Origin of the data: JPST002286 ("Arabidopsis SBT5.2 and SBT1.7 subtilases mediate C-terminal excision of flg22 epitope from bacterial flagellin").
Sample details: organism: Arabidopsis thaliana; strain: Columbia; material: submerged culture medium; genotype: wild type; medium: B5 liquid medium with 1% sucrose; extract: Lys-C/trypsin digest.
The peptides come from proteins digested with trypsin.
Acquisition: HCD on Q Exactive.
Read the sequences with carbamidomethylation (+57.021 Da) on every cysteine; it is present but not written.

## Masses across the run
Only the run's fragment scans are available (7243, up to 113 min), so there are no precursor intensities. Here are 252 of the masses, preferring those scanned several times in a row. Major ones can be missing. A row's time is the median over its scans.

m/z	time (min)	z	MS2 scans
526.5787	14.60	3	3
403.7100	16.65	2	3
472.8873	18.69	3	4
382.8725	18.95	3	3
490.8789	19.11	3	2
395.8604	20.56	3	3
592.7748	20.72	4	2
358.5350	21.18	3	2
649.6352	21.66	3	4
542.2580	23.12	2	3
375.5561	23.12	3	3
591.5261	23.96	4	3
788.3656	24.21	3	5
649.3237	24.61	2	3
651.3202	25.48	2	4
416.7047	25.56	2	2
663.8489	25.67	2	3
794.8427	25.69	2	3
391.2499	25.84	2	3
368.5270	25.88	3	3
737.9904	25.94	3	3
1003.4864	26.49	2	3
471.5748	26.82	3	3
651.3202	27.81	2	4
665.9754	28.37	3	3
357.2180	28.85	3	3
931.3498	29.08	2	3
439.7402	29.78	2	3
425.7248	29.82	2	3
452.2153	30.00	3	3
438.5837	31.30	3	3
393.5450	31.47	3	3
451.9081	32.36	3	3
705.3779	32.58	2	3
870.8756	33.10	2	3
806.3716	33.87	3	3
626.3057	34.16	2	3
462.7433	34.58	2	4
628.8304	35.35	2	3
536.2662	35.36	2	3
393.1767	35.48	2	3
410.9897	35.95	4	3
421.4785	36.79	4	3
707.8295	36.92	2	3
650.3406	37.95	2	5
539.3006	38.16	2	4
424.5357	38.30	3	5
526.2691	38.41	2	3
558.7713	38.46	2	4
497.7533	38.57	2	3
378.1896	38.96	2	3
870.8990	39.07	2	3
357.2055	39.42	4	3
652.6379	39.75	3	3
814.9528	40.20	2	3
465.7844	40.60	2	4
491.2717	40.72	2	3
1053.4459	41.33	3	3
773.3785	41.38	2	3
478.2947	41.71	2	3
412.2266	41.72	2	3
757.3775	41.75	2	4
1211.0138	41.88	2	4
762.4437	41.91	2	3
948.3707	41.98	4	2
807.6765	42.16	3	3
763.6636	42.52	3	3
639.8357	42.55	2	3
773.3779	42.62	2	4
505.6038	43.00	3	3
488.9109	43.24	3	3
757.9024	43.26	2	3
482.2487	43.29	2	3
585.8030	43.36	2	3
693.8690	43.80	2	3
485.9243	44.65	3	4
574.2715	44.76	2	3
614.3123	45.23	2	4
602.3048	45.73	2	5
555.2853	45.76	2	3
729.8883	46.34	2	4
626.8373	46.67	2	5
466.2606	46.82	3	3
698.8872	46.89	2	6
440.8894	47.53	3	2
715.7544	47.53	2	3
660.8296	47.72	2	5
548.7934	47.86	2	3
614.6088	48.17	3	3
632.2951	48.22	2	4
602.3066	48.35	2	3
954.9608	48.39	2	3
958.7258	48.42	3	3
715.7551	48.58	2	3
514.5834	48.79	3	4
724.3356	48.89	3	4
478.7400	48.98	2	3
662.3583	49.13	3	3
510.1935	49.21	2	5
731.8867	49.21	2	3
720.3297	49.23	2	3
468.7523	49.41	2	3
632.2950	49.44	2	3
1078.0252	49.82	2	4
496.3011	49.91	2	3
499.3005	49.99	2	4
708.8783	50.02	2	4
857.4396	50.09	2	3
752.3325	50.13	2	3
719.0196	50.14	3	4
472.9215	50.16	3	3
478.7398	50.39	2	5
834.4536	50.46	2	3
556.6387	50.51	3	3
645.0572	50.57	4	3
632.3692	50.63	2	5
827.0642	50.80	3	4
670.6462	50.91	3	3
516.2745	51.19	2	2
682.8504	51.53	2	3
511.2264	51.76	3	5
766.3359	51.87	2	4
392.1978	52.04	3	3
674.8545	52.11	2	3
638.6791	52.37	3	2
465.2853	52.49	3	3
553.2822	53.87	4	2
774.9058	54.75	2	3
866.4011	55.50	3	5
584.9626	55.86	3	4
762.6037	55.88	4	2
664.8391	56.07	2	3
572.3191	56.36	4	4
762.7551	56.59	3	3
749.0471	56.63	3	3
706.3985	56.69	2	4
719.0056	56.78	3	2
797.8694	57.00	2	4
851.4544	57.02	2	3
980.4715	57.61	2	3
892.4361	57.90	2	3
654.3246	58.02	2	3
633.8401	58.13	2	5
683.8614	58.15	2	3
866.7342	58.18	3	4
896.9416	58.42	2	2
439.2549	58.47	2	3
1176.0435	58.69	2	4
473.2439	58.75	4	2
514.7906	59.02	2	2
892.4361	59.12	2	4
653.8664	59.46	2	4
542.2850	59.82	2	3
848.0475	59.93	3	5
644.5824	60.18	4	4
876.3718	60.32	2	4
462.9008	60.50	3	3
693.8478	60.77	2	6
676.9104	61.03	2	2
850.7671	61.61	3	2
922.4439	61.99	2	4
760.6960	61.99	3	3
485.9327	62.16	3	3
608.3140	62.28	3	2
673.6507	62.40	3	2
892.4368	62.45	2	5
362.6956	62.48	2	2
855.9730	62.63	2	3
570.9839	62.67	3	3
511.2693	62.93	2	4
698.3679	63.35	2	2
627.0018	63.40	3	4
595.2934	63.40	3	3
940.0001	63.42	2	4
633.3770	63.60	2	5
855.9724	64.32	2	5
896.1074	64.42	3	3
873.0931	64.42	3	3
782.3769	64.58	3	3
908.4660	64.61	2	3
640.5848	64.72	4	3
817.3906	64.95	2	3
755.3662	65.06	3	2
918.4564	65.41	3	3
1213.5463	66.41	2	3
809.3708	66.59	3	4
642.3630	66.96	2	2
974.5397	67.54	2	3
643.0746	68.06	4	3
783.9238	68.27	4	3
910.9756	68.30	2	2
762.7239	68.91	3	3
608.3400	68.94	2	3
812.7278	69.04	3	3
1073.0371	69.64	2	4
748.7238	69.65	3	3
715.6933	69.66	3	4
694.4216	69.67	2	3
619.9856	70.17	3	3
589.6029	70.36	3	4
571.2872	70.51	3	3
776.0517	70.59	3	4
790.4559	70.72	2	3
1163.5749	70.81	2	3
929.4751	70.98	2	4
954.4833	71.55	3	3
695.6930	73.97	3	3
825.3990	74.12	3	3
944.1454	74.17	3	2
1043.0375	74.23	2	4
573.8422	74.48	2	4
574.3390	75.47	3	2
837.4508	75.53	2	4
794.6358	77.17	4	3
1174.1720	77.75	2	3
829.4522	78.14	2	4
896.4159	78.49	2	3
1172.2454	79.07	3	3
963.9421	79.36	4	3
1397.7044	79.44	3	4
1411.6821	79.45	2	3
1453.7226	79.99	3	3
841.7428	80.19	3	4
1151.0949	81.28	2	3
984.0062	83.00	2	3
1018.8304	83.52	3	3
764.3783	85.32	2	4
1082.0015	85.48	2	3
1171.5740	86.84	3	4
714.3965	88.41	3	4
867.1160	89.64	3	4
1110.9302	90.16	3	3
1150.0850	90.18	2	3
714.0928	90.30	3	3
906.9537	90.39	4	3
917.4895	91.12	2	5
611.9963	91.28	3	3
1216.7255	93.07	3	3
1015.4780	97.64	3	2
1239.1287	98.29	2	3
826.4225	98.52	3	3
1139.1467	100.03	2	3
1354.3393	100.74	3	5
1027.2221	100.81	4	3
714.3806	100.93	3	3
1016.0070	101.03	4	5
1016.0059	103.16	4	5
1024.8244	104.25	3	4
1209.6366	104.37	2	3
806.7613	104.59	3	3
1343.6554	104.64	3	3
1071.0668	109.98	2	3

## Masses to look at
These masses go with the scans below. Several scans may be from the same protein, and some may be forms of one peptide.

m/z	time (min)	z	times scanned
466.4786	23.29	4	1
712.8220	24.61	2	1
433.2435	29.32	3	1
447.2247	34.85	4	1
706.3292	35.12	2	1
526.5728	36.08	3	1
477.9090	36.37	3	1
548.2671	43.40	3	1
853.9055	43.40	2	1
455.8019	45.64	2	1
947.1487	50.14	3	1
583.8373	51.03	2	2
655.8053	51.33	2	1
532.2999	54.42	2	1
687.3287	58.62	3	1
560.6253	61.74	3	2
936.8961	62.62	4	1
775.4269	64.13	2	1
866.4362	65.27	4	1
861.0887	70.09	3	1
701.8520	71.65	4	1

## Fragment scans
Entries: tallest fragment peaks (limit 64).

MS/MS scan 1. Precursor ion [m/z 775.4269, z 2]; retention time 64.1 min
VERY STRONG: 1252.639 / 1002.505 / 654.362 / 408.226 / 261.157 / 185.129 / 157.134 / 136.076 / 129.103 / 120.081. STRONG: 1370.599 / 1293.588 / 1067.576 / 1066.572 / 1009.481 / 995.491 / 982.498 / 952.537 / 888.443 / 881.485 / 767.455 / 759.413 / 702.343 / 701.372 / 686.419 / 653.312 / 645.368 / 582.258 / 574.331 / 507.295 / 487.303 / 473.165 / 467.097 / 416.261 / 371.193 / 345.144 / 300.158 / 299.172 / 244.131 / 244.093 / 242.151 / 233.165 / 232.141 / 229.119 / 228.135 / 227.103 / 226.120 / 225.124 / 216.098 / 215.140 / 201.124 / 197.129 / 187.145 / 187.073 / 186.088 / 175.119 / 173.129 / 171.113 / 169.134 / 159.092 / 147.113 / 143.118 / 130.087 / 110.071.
Ranked matches: {"LAIGENANLFVFNK": "90%"}
Matched peaks:
  120.081 imm F
  129.103 y1-H2O
  130.087 y1-NH3
  147.113 y1
  157.134 a2
  185.129 b2
  242.151 int(AIG)
  244.131 y2-NH3
  261.157 y2
  299.172 int(ANL)
  300.158 int(IGE)
  371.193 int(AIGE)
  408.226 y3
  507.295 y4
  654.362 y5
  767.455 y6
  881.485 y7
  952.537 y8
  1066.572 y9
  1252.639 y11

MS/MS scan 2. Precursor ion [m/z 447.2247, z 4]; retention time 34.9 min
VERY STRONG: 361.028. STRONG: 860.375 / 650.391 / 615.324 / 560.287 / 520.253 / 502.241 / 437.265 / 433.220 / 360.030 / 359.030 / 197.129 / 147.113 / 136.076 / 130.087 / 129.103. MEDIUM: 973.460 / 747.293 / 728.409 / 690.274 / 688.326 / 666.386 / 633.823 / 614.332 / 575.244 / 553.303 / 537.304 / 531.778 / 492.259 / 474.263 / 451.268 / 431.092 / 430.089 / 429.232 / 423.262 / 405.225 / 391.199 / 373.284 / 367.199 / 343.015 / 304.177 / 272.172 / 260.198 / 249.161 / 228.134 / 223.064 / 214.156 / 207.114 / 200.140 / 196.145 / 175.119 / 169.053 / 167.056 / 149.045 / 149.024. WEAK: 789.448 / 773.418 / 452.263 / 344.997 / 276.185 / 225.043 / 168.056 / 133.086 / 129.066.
Ranked matches: {"RFESFGDSSREDLIK": "99%"}
Matched peaks:
  129.103 y1-H2O
  130.087 y1-NH3
  147.113 y1
  260.198 y2
  276.185 a2
  304.177 b2
  373.284 y3
  405.225 a3
  433.220 b3
  474.263 y8++
  492.259 a4
  502.241 b4-H2O
  520.253 b4
  531.778 y9++
  560.287 y10++
  633.823 y11++

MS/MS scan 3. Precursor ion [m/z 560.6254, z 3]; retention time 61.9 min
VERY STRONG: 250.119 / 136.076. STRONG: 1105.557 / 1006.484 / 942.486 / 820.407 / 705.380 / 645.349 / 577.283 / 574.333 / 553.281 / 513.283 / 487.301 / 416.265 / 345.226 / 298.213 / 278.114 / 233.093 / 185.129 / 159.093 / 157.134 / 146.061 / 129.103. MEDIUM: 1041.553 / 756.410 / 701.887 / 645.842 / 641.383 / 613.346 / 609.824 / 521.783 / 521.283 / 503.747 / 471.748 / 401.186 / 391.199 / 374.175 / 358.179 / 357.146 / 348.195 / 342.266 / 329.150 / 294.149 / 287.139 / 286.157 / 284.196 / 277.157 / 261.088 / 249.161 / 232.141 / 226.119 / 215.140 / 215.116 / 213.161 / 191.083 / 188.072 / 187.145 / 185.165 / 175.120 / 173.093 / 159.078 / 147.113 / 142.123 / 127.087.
Ranked matches: {"NYLAIVWDKPWM(+15.99)K": "99%"}
Matched peaks:
  129.103 y1-H2O
  136.076 imm Y
  147.113 y1
  157.134 int(LA-CO)
  159.093 imm W
  185.129 int(LA)
  185.165 int(IV-CO)
  213.161 int(IV)
  249.161 int(YL-CO)
  250.119 a2
  261.088 b2-NH3
  277.157 int(YL)
  278.114 b2
  284.196 int(AIV)
  286.157 int(VW)
  294.149 y2
  298.213 int(LAI)
  348.195 int(YLA)
  374.175 b3-NH3
  391.199 b3
  401.186 int(VWD)
  471.748 y7-CH4SO++
  503.747 y7++
  513.283 y4-CH4SO
  521.283 y8-CH4SO++
  521.783 y8-CH4SO++ isotope
  553.281 y8++
  577.283 y4
  609.824 y9++
  641.383 y5-CH4SO
  701.887 y11++
  705.380 y5
  756.410 y6-CH4SO
  820.407 y6
  942.486 y7-CH4SO
  1006.484 y7
  1041.553 y8-CH4SO
  1105.557 y8

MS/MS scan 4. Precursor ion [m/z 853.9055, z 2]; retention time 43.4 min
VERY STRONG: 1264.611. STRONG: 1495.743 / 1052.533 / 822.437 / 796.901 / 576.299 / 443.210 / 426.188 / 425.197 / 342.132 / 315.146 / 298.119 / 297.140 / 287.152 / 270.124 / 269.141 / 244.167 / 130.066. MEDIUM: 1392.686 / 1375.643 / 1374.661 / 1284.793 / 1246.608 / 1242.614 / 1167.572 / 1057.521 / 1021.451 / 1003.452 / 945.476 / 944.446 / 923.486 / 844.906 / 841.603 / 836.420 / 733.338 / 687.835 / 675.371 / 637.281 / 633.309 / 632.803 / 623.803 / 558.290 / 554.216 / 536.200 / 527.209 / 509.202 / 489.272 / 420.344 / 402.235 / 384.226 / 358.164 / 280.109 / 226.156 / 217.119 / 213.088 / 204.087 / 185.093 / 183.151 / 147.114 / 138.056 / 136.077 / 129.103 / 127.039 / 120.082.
Ranked matches: {"QWQPDETFVSSGTPK": "99%"}
Matched peaks:
  120.082 imm F
  129.103 y1-H2O
  147.114 y1
  185.093 int(PD-CO)
  213.088 int(PD)
  226.156 y2-H2O
  244.167 y2
  287.152 a2
  297.140 b2-H2O
  298.119 b2-NH3
  315.146 b2
  342.132 int(PDE)
  384.226 y4-H2O
  402.235 y4
  425.197 b3-H2O
  443.210 b3
  489.272 y5
  558.290 y6-H2O
  576.299 y6
  623.803 y12-H2O++
  632.803 y12++
  633.309 y12++ isotope
  637.281 b5-H2O
  675.371 y7
  687.835 y13-H2O++
  822.437 y8
  844.906 precursor-H2O++
  923.486 y9
  1052.533 y10
  1167.572 y11
  1246.608 y12-H2O
  1264.611 y12
  1374.661 y13-H2O
  1375.643 y13-NH3
  1392.686 y13

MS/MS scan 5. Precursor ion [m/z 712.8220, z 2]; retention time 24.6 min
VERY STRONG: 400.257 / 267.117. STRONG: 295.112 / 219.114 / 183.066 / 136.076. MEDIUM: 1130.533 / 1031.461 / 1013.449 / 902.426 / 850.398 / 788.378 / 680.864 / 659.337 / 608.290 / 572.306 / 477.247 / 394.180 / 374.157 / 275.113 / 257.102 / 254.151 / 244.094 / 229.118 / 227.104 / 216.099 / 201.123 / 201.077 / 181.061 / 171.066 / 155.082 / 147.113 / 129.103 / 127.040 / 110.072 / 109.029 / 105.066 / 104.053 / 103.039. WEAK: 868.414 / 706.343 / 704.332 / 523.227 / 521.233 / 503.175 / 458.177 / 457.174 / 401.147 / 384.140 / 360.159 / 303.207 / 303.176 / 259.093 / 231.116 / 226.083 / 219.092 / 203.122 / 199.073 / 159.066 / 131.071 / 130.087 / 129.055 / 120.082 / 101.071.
Ranked matches: {"YMVENESGDPGVK": "99%"}
Matched peaks:
  104.053 imm M
  129.103 y1-H2O
  130.087 y1-NH3
  136.076 imm Y
  147.113 y1
  155.082 int(PG)
  201.123 int(VE-CO)
  203.122 int(MV-CO)
  216.099 int(EN-CO)
  226.083 int(EN-H2O)
  229.118 int(VE)
  231.116 int(MV)
  244.094 int(EN)
  254.151 int(PGV)
  267.117 a2
  295.112 b2
  303.207 y3
  360.159 int(MVE)
  394.180 b3
  400.257 y4
  523.227 b4
  572.306 y6
  659.337 y7
  788.378 y8
  902.426 y9
  1013.449 y10-H2O
  1031.461 y10
  1130.533 y11

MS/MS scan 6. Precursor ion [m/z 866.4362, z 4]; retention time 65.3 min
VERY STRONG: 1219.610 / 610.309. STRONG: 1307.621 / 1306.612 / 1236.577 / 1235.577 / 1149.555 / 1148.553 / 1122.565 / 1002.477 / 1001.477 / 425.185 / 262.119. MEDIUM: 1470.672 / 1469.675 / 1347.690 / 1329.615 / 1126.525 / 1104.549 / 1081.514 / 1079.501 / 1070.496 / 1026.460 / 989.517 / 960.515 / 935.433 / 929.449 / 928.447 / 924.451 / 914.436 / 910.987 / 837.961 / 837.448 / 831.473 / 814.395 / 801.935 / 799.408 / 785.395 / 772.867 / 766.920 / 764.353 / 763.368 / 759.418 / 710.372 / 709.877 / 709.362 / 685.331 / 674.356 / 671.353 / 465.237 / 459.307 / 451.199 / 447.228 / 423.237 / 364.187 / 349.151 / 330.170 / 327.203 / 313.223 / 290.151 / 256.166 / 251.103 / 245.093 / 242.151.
Ranked matches: {"SYITGYQASKDDITVFAALAKPPTSQYVNASR": "90%"}
Matched peaks:
  251.103 b2
  256.166 int(AAL)
  290.151 int(FAA)
  313.223 int(LAK)
  327.203 int(AALA)
  349.151 int(GYQ)
  364.187 b3
  447.228 y4
  465.237 b4
  610.309 y11++
  674.356 y12++
  685.331 b6
  709.362 y6
  709.877 y13++
  710.372 y13++ isotope
  763.368 b14-H2O++
  801.935 y15++
  837.448 y16++
  910.987 y17++
  924.451 y8
  960.515 y18++
  1081.514 b10-H2O
  1104.549 y10-H2O
  1122.565 y10
  1219.610 y11
  1329.615 b12
  1347.690 y12
Probable second peptide in the scan: FNYASFSDQTFTFR (2+), giving b2 262.119, y3 423.237, b3 425.185, y5 671.353, y6 799.408, y7 914.436, y8 1001.477, y10 1235.577, y11 1306.612, y12 1469.675

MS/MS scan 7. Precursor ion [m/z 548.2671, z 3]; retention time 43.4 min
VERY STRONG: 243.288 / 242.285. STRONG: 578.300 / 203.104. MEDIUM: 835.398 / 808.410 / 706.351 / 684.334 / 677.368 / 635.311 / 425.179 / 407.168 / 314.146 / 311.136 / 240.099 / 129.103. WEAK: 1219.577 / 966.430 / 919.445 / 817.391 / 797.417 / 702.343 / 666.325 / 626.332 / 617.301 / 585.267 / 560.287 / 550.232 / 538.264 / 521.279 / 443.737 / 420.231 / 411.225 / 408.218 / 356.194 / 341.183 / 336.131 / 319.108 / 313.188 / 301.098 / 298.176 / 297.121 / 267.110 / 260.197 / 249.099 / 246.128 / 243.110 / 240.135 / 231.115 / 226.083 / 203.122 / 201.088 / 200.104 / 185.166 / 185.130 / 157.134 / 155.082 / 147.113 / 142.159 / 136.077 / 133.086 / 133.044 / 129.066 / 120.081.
Ranked matches: {"EHSAPLAEMVGTCLK": "99%"}
Matched peaks:
  129.103 y1-H2O
  133.044 imm C(cam)
  147.113 y1
  249.099 b2-H2O
  260.197 y2
  267.110 b2
  301.098 int(GTC-H2O)
  319.108 int(GTC)
  336.131 b3-H2O
  407.168 b4-H2O
  411.225 int(PLAE)
  420.231 y3
  425.179 b4
  521.279 y4
  560.287 y5-H2O
  578.300 y5
  617.301 b6-H2O
  635.311 b6
  677.368 y6
  706.351 b7
  808.410 y7
  817.391 b8-H2O
  835.398 b8
  919.445 y8-H2O
  966.430 b9

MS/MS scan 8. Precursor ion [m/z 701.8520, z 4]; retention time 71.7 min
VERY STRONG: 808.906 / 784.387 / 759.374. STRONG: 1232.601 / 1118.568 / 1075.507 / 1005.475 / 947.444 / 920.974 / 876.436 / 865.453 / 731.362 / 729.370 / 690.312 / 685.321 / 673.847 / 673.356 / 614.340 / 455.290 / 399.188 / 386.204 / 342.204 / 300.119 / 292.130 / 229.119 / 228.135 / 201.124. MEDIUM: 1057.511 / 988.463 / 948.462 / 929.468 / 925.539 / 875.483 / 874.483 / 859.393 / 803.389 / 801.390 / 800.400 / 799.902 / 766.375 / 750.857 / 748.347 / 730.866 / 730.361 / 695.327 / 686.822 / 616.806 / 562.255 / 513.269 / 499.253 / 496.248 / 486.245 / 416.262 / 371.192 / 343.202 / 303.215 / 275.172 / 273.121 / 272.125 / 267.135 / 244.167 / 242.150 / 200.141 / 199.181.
Ranked matches: {"LSGQPSDVYQIVGDLNLEFDSSHRK": "99%"}
Matched peaks:
  200.141 int(LN-CO)
  201.124 b2
  228.135 int(LN)
  229.119 int(DL)
  242.150 int(QI)
  272.125 int(VGD)
  273.121 int(SGQ)
  292.130 int(YQ)
  300.119 int(PSD)
  303.215 y2
  386.204 b4
  399.188 int(PSDV)
  562.255 int(PSDVY)
  614.340 y5
  616.806 y10++
  673.356 y11++
  685.321 b7
  690.312 int(PSDVYQ)
  729.370 y6
  730.866 y12++
  731.362 y12++ isotope
  750.857 y13-NH3++
  759.374 y13++
  766.375 b8-H2O
  784.387 b8
  799.902 y14-H2O++
  800.400 y14-NH3++
  808.906 y14++
  865.453 y15++
  876.436 y7
  920.974 y16-NH3++
  929.468 y16++
  947.444 b9
  988.463 y8-NH3
  1005.475 y8
  1057.511 b10-H2O
  1075.507 b10
  1118.568 y9
  1232.601 y10

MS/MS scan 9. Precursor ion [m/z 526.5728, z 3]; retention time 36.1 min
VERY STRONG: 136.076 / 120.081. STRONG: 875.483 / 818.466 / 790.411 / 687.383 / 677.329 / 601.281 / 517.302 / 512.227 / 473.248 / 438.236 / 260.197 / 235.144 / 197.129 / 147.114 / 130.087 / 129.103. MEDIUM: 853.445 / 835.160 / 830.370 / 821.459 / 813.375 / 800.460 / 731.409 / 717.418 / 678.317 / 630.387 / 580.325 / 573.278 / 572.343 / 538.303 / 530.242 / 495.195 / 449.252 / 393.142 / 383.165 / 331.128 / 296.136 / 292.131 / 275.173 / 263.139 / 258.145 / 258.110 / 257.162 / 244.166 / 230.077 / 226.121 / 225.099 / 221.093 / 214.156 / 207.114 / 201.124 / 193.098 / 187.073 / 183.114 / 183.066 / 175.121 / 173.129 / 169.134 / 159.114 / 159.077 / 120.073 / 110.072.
Ranked matches: {"SHASFAFNDYYQK": "99%"}
Matched peaks:
  110.072 imm H
  120.081 imm F
  129.103 y1-H2O
  130.087 y1-NH3
  136.076 imm Y
  147.114 y1
  159.077 int(AS)
  225.099 b2
  230.077 int(ND)
  257.162 y2-H2O
  258.145 y2-NH3
  275.173 y2
  292.131 b6-H2O++
  296.136 b3
  383.165 b4
  393.142 int(NDY)
  438.236 y3
  512.227 b5-H2O
  530.242 b5
  573.278 a6
  601.281 b6
  830.370 y6

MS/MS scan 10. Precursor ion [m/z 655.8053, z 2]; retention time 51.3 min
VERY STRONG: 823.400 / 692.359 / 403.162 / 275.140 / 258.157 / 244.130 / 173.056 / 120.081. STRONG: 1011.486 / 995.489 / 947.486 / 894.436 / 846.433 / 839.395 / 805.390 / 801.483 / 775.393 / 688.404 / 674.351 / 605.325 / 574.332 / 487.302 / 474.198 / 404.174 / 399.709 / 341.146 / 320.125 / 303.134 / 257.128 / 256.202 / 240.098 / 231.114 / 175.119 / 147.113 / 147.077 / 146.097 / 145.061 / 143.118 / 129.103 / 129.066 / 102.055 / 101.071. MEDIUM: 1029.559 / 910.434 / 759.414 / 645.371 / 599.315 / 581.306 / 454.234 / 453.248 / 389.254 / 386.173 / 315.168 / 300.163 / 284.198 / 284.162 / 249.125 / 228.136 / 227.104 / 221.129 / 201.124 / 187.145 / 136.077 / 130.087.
Ranked matches: not identified

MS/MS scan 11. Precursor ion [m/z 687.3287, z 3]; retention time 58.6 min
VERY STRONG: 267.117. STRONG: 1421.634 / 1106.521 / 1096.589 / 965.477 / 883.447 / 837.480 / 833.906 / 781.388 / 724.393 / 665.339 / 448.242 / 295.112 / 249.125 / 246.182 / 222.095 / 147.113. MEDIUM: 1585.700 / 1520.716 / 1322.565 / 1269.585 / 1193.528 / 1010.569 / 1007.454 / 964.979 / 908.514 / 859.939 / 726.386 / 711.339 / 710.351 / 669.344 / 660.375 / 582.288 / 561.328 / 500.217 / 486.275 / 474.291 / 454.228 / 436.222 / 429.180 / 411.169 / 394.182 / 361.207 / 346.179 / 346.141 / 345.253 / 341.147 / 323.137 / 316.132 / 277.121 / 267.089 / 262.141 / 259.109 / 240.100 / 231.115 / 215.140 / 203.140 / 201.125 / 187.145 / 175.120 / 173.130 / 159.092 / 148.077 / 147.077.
Ranked matches: {"MYVTLDRYENDWEVVK": "99%"}
Matched peaks:
  147.113 y1
  159.092 imm W
  173.130 y3++
  246.182 y2
  267.117 a2
  295.112 b2
  345.253 y3
  394.182 b3
  436.222 y7-H2O++
  474.291 y4
  660.375 y5
  833.906 y13++
  883.447 y14++
  964.979 y15++

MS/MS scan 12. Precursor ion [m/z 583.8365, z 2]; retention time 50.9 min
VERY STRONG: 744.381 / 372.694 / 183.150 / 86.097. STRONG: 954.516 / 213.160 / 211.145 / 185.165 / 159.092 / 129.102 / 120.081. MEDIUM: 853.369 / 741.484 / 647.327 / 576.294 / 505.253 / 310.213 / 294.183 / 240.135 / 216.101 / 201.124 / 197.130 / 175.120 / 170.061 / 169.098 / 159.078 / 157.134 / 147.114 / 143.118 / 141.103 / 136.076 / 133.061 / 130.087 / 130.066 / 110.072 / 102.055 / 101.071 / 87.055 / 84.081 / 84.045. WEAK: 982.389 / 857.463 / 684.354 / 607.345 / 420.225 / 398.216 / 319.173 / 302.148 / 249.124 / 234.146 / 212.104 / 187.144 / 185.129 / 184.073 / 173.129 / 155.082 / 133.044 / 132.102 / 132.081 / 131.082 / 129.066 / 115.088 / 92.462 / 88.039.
Ranked matches: {"VIPIPAAWSGR": "99%"}
Matched peaks:
  86.097 imm L/I
  141.103 int(PA-CO)
  159.092 imm W
  169.098 int(PA)
  175.120 y1
  183.150 int(IP-CO)
  185.165 a2
  211.145 int(IP)
  213.160 b2
  240.135 int(PAA)
  302.148 y3-NH3
  310.213 b3
  319.173 y3
  372.694 y7++
  505.253 y4
  576.294 y5
  647.327 y6
  744.381 y7
  857.463 y8
  954.516 y9

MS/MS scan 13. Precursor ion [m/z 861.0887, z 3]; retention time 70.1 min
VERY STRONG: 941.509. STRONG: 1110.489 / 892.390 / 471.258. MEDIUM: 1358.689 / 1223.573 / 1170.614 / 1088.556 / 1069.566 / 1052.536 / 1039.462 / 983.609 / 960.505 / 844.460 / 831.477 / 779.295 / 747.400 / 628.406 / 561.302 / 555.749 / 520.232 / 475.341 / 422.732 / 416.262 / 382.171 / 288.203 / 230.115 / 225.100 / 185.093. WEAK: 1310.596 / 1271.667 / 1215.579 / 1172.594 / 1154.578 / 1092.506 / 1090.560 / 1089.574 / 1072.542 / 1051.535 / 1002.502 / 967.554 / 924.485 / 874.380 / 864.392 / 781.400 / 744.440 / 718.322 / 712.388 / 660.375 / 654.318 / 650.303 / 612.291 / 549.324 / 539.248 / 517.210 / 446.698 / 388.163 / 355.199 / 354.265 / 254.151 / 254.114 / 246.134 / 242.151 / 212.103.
Ranked matches: {"SHYEFDIFALSTTQPPSVSGELR": "99%"}
Matched peaks:
  185.093 int(PS)
  212.103 int(TQ-H2O)
  225.100 b2
  230.115 int(TQ)
  288.203 y2
  388.163 b3
  422.732 y8++
  446.698 b7++
  471.258 y9++
  517.210 b4
  520.232 b8++
  555.749 b9++
  561.302 y5
  612.291 b10++
  660.375 y6
  747.400 y7
  779.295 b6
  844.460 y8
  864.392 a7
  874.380 b7-H2O
  892.390 b7
  924.485 y9-NH3
  941.509 y9
  1039.462 b8
  1052.536 y10-NH3
  1069.566 y10
  1088.556 y20-H2O++
  1110.489 b9
  1170.614 y11
  1223.573 b10
  1271.667 y12
  1310.596 b11
  1358.689 y13

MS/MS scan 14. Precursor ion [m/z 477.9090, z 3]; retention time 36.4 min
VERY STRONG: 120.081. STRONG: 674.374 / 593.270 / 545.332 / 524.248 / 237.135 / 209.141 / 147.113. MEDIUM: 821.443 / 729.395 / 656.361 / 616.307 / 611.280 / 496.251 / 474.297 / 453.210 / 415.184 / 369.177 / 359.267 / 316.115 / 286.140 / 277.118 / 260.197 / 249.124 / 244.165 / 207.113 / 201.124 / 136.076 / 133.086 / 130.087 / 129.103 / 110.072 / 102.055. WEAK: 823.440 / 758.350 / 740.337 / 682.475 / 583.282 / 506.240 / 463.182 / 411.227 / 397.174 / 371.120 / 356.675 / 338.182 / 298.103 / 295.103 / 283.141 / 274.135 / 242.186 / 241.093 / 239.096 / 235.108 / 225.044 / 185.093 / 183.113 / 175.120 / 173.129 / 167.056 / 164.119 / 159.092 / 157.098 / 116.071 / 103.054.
Ranked matches: {"HVTDASFEADVLK": "99%"}
Matched peaks:
  102.055 imm E
  110.072 imm H
  120.081 imm F
  129.103 y1-H2O
  130.087 y1-NH3
  147.113 y1
  173.129 int(VT-CO)
  183.113 int(VT-H2O)
  201.124 int(VT)
  207.113 int(SF-CO)
  209.141 a2
  235.108 int(SF)
  237.135 b2
  242.186 y2-H2O
  249.124 int(FE-CO)
  260.197 y2
  277.118 int(FE)
  286.140 int(ADV)
  298.103 int(EAD-H2O)
  316.115 int(EAD)
  338.182 b3
  359.267 y3
  411.227 y7++
  415.184 int(EADV)
  453.210 b4
  463.182 int(FEAD)
  474.297 y4
  496.251 a5
  506.240 b5-H2O
  524.248 b5
  545.332 y5
  583.282 a6
  593.270 b6-H2O
  611.280 b6
  656.361 y6-H2O
  674.374 y6
  740.337 b7-H2O
  758.350 b7
  821.443 y7

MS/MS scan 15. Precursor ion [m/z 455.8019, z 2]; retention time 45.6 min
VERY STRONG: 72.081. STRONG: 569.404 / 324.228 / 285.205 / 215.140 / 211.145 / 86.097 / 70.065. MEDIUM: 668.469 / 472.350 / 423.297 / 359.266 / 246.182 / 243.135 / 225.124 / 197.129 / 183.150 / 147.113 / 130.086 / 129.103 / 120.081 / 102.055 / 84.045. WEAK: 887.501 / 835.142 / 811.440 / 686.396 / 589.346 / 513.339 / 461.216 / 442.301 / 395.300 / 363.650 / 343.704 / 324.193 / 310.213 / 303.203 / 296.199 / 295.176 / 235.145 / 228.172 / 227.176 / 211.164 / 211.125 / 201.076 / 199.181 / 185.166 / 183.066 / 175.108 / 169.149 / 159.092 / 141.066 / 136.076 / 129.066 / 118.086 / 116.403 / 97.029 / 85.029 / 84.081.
Ranked matches: {"ELVPLIVK": "99%"}
Matched peaks:
  70.065 imm P
  72.081 imm V
  84.045 imm E-H2O
  84.081 imm K-NH3
  86.097 imm L/I
  102.055 a1
  129.103 y1-H2O
  130.086 y1-NH3
  147.113 y1
  183.150 int(PL-CO)
  197.129 int(VP)
  199.181 int(LI-CO)
  211.145 int(PL)
  215.140 a2
  225.124 b2-H2O
  227.176 int(LI)
  228.172 y2-H2O
  243.135 b2
  246.182 y2
  285.205 y5++
  310.213 int(LVP)
  324.193 b3-H2O
  324.228 int(PLI)
  359.266 y3
  423.297 int(LVPL)
  472.350 y4
  569.404 y5
  668.469 y6

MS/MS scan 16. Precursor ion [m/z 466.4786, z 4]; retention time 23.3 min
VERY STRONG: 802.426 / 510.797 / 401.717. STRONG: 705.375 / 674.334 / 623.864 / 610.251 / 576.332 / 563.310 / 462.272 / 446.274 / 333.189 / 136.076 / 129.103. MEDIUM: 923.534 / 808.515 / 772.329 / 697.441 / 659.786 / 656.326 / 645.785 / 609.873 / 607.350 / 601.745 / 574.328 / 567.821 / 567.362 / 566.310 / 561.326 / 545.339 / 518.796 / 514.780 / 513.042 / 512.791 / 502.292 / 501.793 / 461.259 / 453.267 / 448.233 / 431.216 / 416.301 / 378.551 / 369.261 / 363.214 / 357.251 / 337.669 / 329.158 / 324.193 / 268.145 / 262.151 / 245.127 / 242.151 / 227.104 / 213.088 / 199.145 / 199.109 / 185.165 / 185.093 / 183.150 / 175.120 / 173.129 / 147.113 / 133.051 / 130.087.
Ranked matches: {"SNDPHGLHCSGGVVLASR": "90%"}
Matched peaks:
  175.120 y1
  245.127 y2-NH3
  262.151 y2
  333.189 y3
  446.274 y4
  545.339 y5
  610.251 b12++
  659.786 b13++

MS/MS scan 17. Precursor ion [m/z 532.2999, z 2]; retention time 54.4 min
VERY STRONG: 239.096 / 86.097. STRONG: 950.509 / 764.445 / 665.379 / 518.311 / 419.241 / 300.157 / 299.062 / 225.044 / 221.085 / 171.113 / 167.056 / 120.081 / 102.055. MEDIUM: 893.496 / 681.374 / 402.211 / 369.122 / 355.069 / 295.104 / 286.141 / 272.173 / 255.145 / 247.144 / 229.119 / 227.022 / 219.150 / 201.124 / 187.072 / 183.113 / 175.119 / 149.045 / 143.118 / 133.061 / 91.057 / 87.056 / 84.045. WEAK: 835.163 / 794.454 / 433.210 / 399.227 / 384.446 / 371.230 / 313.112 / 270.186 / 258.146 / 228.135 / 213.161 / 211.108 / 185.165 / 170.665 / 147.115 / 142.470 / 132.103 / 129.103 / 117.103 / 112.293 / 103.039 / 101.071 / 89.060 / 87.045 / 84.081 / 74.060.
Ranked matches: {"IGEVFVFPR": "99%"}
Matched peaks:
  84.045 imm E-H2O
  86.097 imm L/I
  102.055 imm E
  120.081 imm F
  143.118 a2
  171.113 b2
  175.119 y1
  187.072 int(GE)
  201.124 int(EV-CO)
  211.108 int(EV-H2O)
  219.150 int(VF-CO)
  229.119 int(EV)
  247.144 int(VF)
  255.145 y2-NH3
  272.173 y2
  286.141 int(GEV)
  300.157 b3
  371.230 a4
  399.227 b4
  402.211 y3-NH3
  419.241 y3
  433.210 int(GEVF)
  518.311 y4
  665.379 y5
  764.445 y6
  893.496 y7
  950.509 y8

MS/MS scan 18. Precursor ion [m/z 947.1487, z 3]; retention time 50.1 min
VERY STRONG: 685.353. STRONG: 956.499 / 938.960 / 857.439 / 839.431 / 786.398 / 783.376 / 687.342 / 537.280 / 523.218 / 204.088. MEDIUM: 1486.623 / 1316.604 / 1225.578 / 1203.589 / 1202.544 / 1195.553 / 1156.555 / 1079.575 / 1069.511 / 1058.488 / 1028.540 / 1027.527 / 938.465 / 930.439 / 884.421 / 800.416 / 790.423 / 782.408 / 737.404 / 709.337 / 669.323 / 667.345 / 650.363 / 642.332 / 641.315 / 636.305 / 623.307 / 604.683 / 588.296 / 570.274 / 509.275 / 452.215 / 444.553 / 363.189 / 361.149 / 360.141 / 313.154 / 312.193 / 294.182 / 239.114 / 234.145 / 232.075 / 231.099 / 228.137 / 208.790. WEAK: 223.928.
Ranked matches: {"VSAEGSGVIVEGSAPITEEAVATPPAADSK": "90%"}
Matched peaks:
  231.099 int(TE)
  234.145 y2
  294.182 int(PIT-H2O)
  312.193 int(PIT)
  360.141 int(TEE)
  452.215 int(PPAAD)
  570.274 y12-NH3++
  588.296 y6
  641.315 int(PITEEA)
  667.345 y7-H2O
  669.323 b8-H2O
  685.353 y7
  687.342 b8
  782.408 b9-H2O
  786.398 y8
  800.416 b9
  839.431 y9-H2O
  857.439 y9
  956.499 y10
  1027.527 y11
  1028.540 b11

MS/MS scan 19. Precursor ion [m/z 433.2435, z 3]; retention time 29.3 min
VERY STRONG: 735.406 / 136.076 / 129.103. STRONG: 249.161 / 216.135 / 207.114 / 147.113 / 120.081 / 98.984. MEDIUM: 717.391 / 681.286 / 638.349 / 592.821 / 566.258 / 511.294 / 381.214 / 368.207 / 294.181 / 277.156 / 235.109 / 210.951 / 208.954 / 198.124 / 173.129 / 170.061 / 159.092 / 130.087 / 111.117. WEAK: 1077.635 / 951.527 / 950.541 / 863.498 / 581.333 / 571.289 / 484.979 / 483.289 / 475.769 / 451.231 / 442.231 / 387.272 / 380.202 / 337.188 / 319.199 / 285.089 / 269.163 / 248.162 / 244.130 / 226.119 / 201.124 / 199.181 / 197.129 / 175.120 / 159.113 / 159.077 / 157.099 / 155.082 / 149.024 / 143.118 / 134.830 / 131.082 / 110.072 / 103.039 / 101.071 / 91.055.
Ranked matches: {"IYASKPGSLSFK": "99%"}
Matched peaks:
  120.081 imm F
  129.103 y1-H2O
  130.087 y1-NH3
  131.082 int(AS-CO)
  136.076 imm Y
  147.113 y1
  155.082 int(PG)
  159.077 int(AS)
  173.129 int(SL-CO)
  198.124 int(SK-H2O)
  201.124 int(SL)
  207.114 int(YA-CO)
  216.135 int(SK)
  235.109 int(YA)
  249.161 a2
  277.156 b2
  294.181 y2
  368.207 y7++
  381.214 y3
  442.231 int(PGSLS)
  475.769 y9++
  511.294 y10++
  581.333 y5
  592.821 y11++
  638.349 y6
  717.391 b7
  735.406 y7
  863.498 y8
  950.541 y9

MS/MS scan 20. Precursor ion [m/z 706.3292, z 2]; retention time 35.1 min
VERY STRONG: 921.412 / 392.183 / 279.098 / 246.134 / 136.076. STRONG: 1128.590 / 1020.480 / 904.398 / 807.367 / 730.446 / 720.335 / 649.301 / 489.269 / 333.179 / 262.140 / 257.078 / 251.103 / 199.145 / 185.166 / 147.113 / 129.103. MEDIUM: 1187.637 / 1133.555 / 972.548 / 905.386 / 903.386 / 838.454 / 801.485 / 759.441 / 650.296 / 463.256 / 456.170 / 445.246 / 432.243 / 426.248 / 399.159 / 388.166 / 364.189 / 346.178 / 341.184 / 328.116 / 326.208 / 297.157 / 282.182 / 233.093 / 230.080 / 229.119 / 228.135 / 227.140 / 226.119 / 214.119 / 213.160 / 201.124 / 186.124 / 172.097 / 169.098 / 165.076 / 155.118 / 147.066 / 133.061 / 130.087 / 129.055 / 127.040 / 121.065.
Ranked matches: {"YDLVNSACGVADK": "99%"}
Matched peaks:
  129.103 y1-H2O
  130.087 y1-NH3
  136.076 imm Y
  147.113 y1
  185.166 int(LV-CO)
  186.124 int(VN-CO)
  201.124 int(DL-CO)
  213.160 int(LV)
  214.119 int(VN)
  228.135 int(GVA)
  229.119 int(DL)
  251.103 a2
  262.140 y2
  279.098 b2
  333.179 y3
  364.189 a3
  388.166 int(ACGV)
  392.183 b3
  432.243 y4
  489.269 y5
  649.301 y6
  720.335 y7
  807.367 y8
  905.386 b8-H2O
  921.412 y9
  1020.480 y10
  1133.555 y11

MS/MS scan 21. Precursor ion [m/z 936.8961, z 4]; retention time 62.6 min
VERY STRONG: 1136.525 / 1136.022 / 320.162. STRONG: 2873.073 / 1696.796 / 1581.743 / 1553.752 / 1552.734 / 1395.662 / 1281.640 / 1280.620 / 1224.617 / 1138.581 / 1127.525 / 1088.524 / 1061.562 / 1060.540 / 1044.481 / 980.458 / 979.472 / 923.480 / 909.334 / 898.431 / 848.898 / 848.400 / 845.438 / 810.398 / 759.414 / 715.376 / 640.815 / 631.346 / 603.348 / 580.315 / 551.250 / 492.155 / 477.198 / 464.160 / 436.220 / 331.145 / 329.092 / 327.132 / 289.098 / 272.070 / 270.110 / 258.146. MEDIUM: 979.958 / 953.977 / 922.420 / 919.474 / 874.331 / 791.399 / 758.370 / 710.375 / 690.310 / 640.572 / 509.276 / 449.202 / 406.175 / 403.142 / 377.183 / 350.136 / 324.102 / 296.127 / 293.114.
Ranked matches: {"ECGYEGVNYCQNPSEYVNWDGYHLTEAAYQK": "90%"}
Matched peaks:
  258.146 y2-NH3
  272.070 b2-H2O
  329.092 b3-H2O
  350.136 int(GYE)
  377.183 int(VNY)
  403.142 int(CQN)
  449.202 int(YEGV)
  477.198 int(PSEY)
  492.155 b4-H2O
  509.276 y4
  580.315 y5
  640.815 y11++
  690.310 int(PSEYVN)
  810.398 y7
  848.400 y14++
  848.898 y14++ isotope
  909.334 b8
  923.480 y8
  979.472 y16++
  1060.540 y9
  1127.525 y19-NH3++
  1136.022 y19++
  1136.525 y19++ isotope
  1280.620 y11
  1395.662 y12
  1581.743 y13

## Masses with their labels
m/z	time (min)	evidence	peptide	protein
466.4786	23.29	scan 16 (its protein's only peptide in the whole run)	SNDPHGLHCSGGVVLASR	VHA-E1 (rests on one peptide)
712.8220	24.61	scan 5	YMVENESGDPGVK	At5g67130
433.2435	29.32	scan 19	IYASKPGSLSFK	FUC95A
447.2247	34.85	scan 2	RFESFGDSSREDLIK	PAF1
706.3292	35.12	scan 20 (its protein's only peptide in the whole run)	YDLVNSACGVADK	LTPG33 (rests on one peptide)
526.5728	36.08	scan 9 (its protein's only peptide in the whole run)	SHASFAFNDYYQK	At3g13560 (rests on one peptide)
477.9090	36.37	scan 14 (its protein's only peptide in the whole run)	HVTDASFEADVLK	trx-2 (rests on one peptide)
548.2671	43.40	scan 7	EHSAPLAEMVGTCLK	At5g67130
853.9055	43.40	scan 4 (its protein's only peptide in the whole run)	QWQPDETFVSSGTPK	LLR3 (rests on one peptide)
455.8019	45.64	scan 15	ELVPLIVK	At1g28670
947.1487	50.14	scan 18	VSAEGSGVIVEGSAPITEEAVATPPAADSK	At1g30230
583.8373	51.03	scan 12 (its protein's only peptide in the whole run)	VIPIPAAWSGR	Thaumatin-like protein 1 (A0A178V2D1) (rests on one peptide)
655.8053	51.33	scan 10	unknown	-
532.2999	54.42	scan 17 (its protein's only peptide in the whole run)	IGEVFVFPR	At1g02335 (rests on one peptide)
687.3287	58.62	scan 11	MYVTLDRYENDWEVVK	PGM1
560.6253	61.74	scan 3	NYLAIVWDKPWM(+15.99)K	CYS5
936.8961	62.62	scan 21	ECGYEGVNYCQNPSEYVNWDGYHLTEAAYQK	At1g28670
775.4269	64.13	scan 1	LAIGENANLFVFNK	CWINV3
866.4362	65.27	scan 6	SYITGYQASKDDITVFAALAKPPTSQYVNASR	At1g30230
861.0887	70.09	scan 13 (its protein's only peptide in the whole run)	SHYEFDIFALSTTQPPSVSGELR	DPP6 N-terminal domain-like protein (A0A5S9VGT3) (rests on one peptide)
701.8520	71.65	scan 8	LSGQPSDVYQIVGDLNLEFDSSHRK	FUC95A

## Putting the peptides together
- Scans 5 and 7: 2 peptides of PI-PLC X domain-containing protein At5g67130 (At5g67130, Q93XX5, Arabidopsis thaliana). These scans cover residues 251-263 and 301-315 of its 426 residues.
- Scans 6 and 18: 2 peptides of Elongation factor 1-delta 1 (At1g30230, P48006, Arabidopsis thaliana). These scans cover residues 24-55 and 69-98 of its 231 residues.
- Scans 8 and 19: 2 peptides of Alpha-L-fucosidase 2 (FUC95A, Q8L7W8, Arabidopsis thaliana). These scans cover residues 133-157 and 202-213 of its 843 residues.
- Scans 15 and 21: 2 peptides of GDSL esterase/lipase At1g28670 (At1g28670, Q38894, Arabidopsis thaliana). These scans cover residues 197-204 and 327-357 of its 384 residues.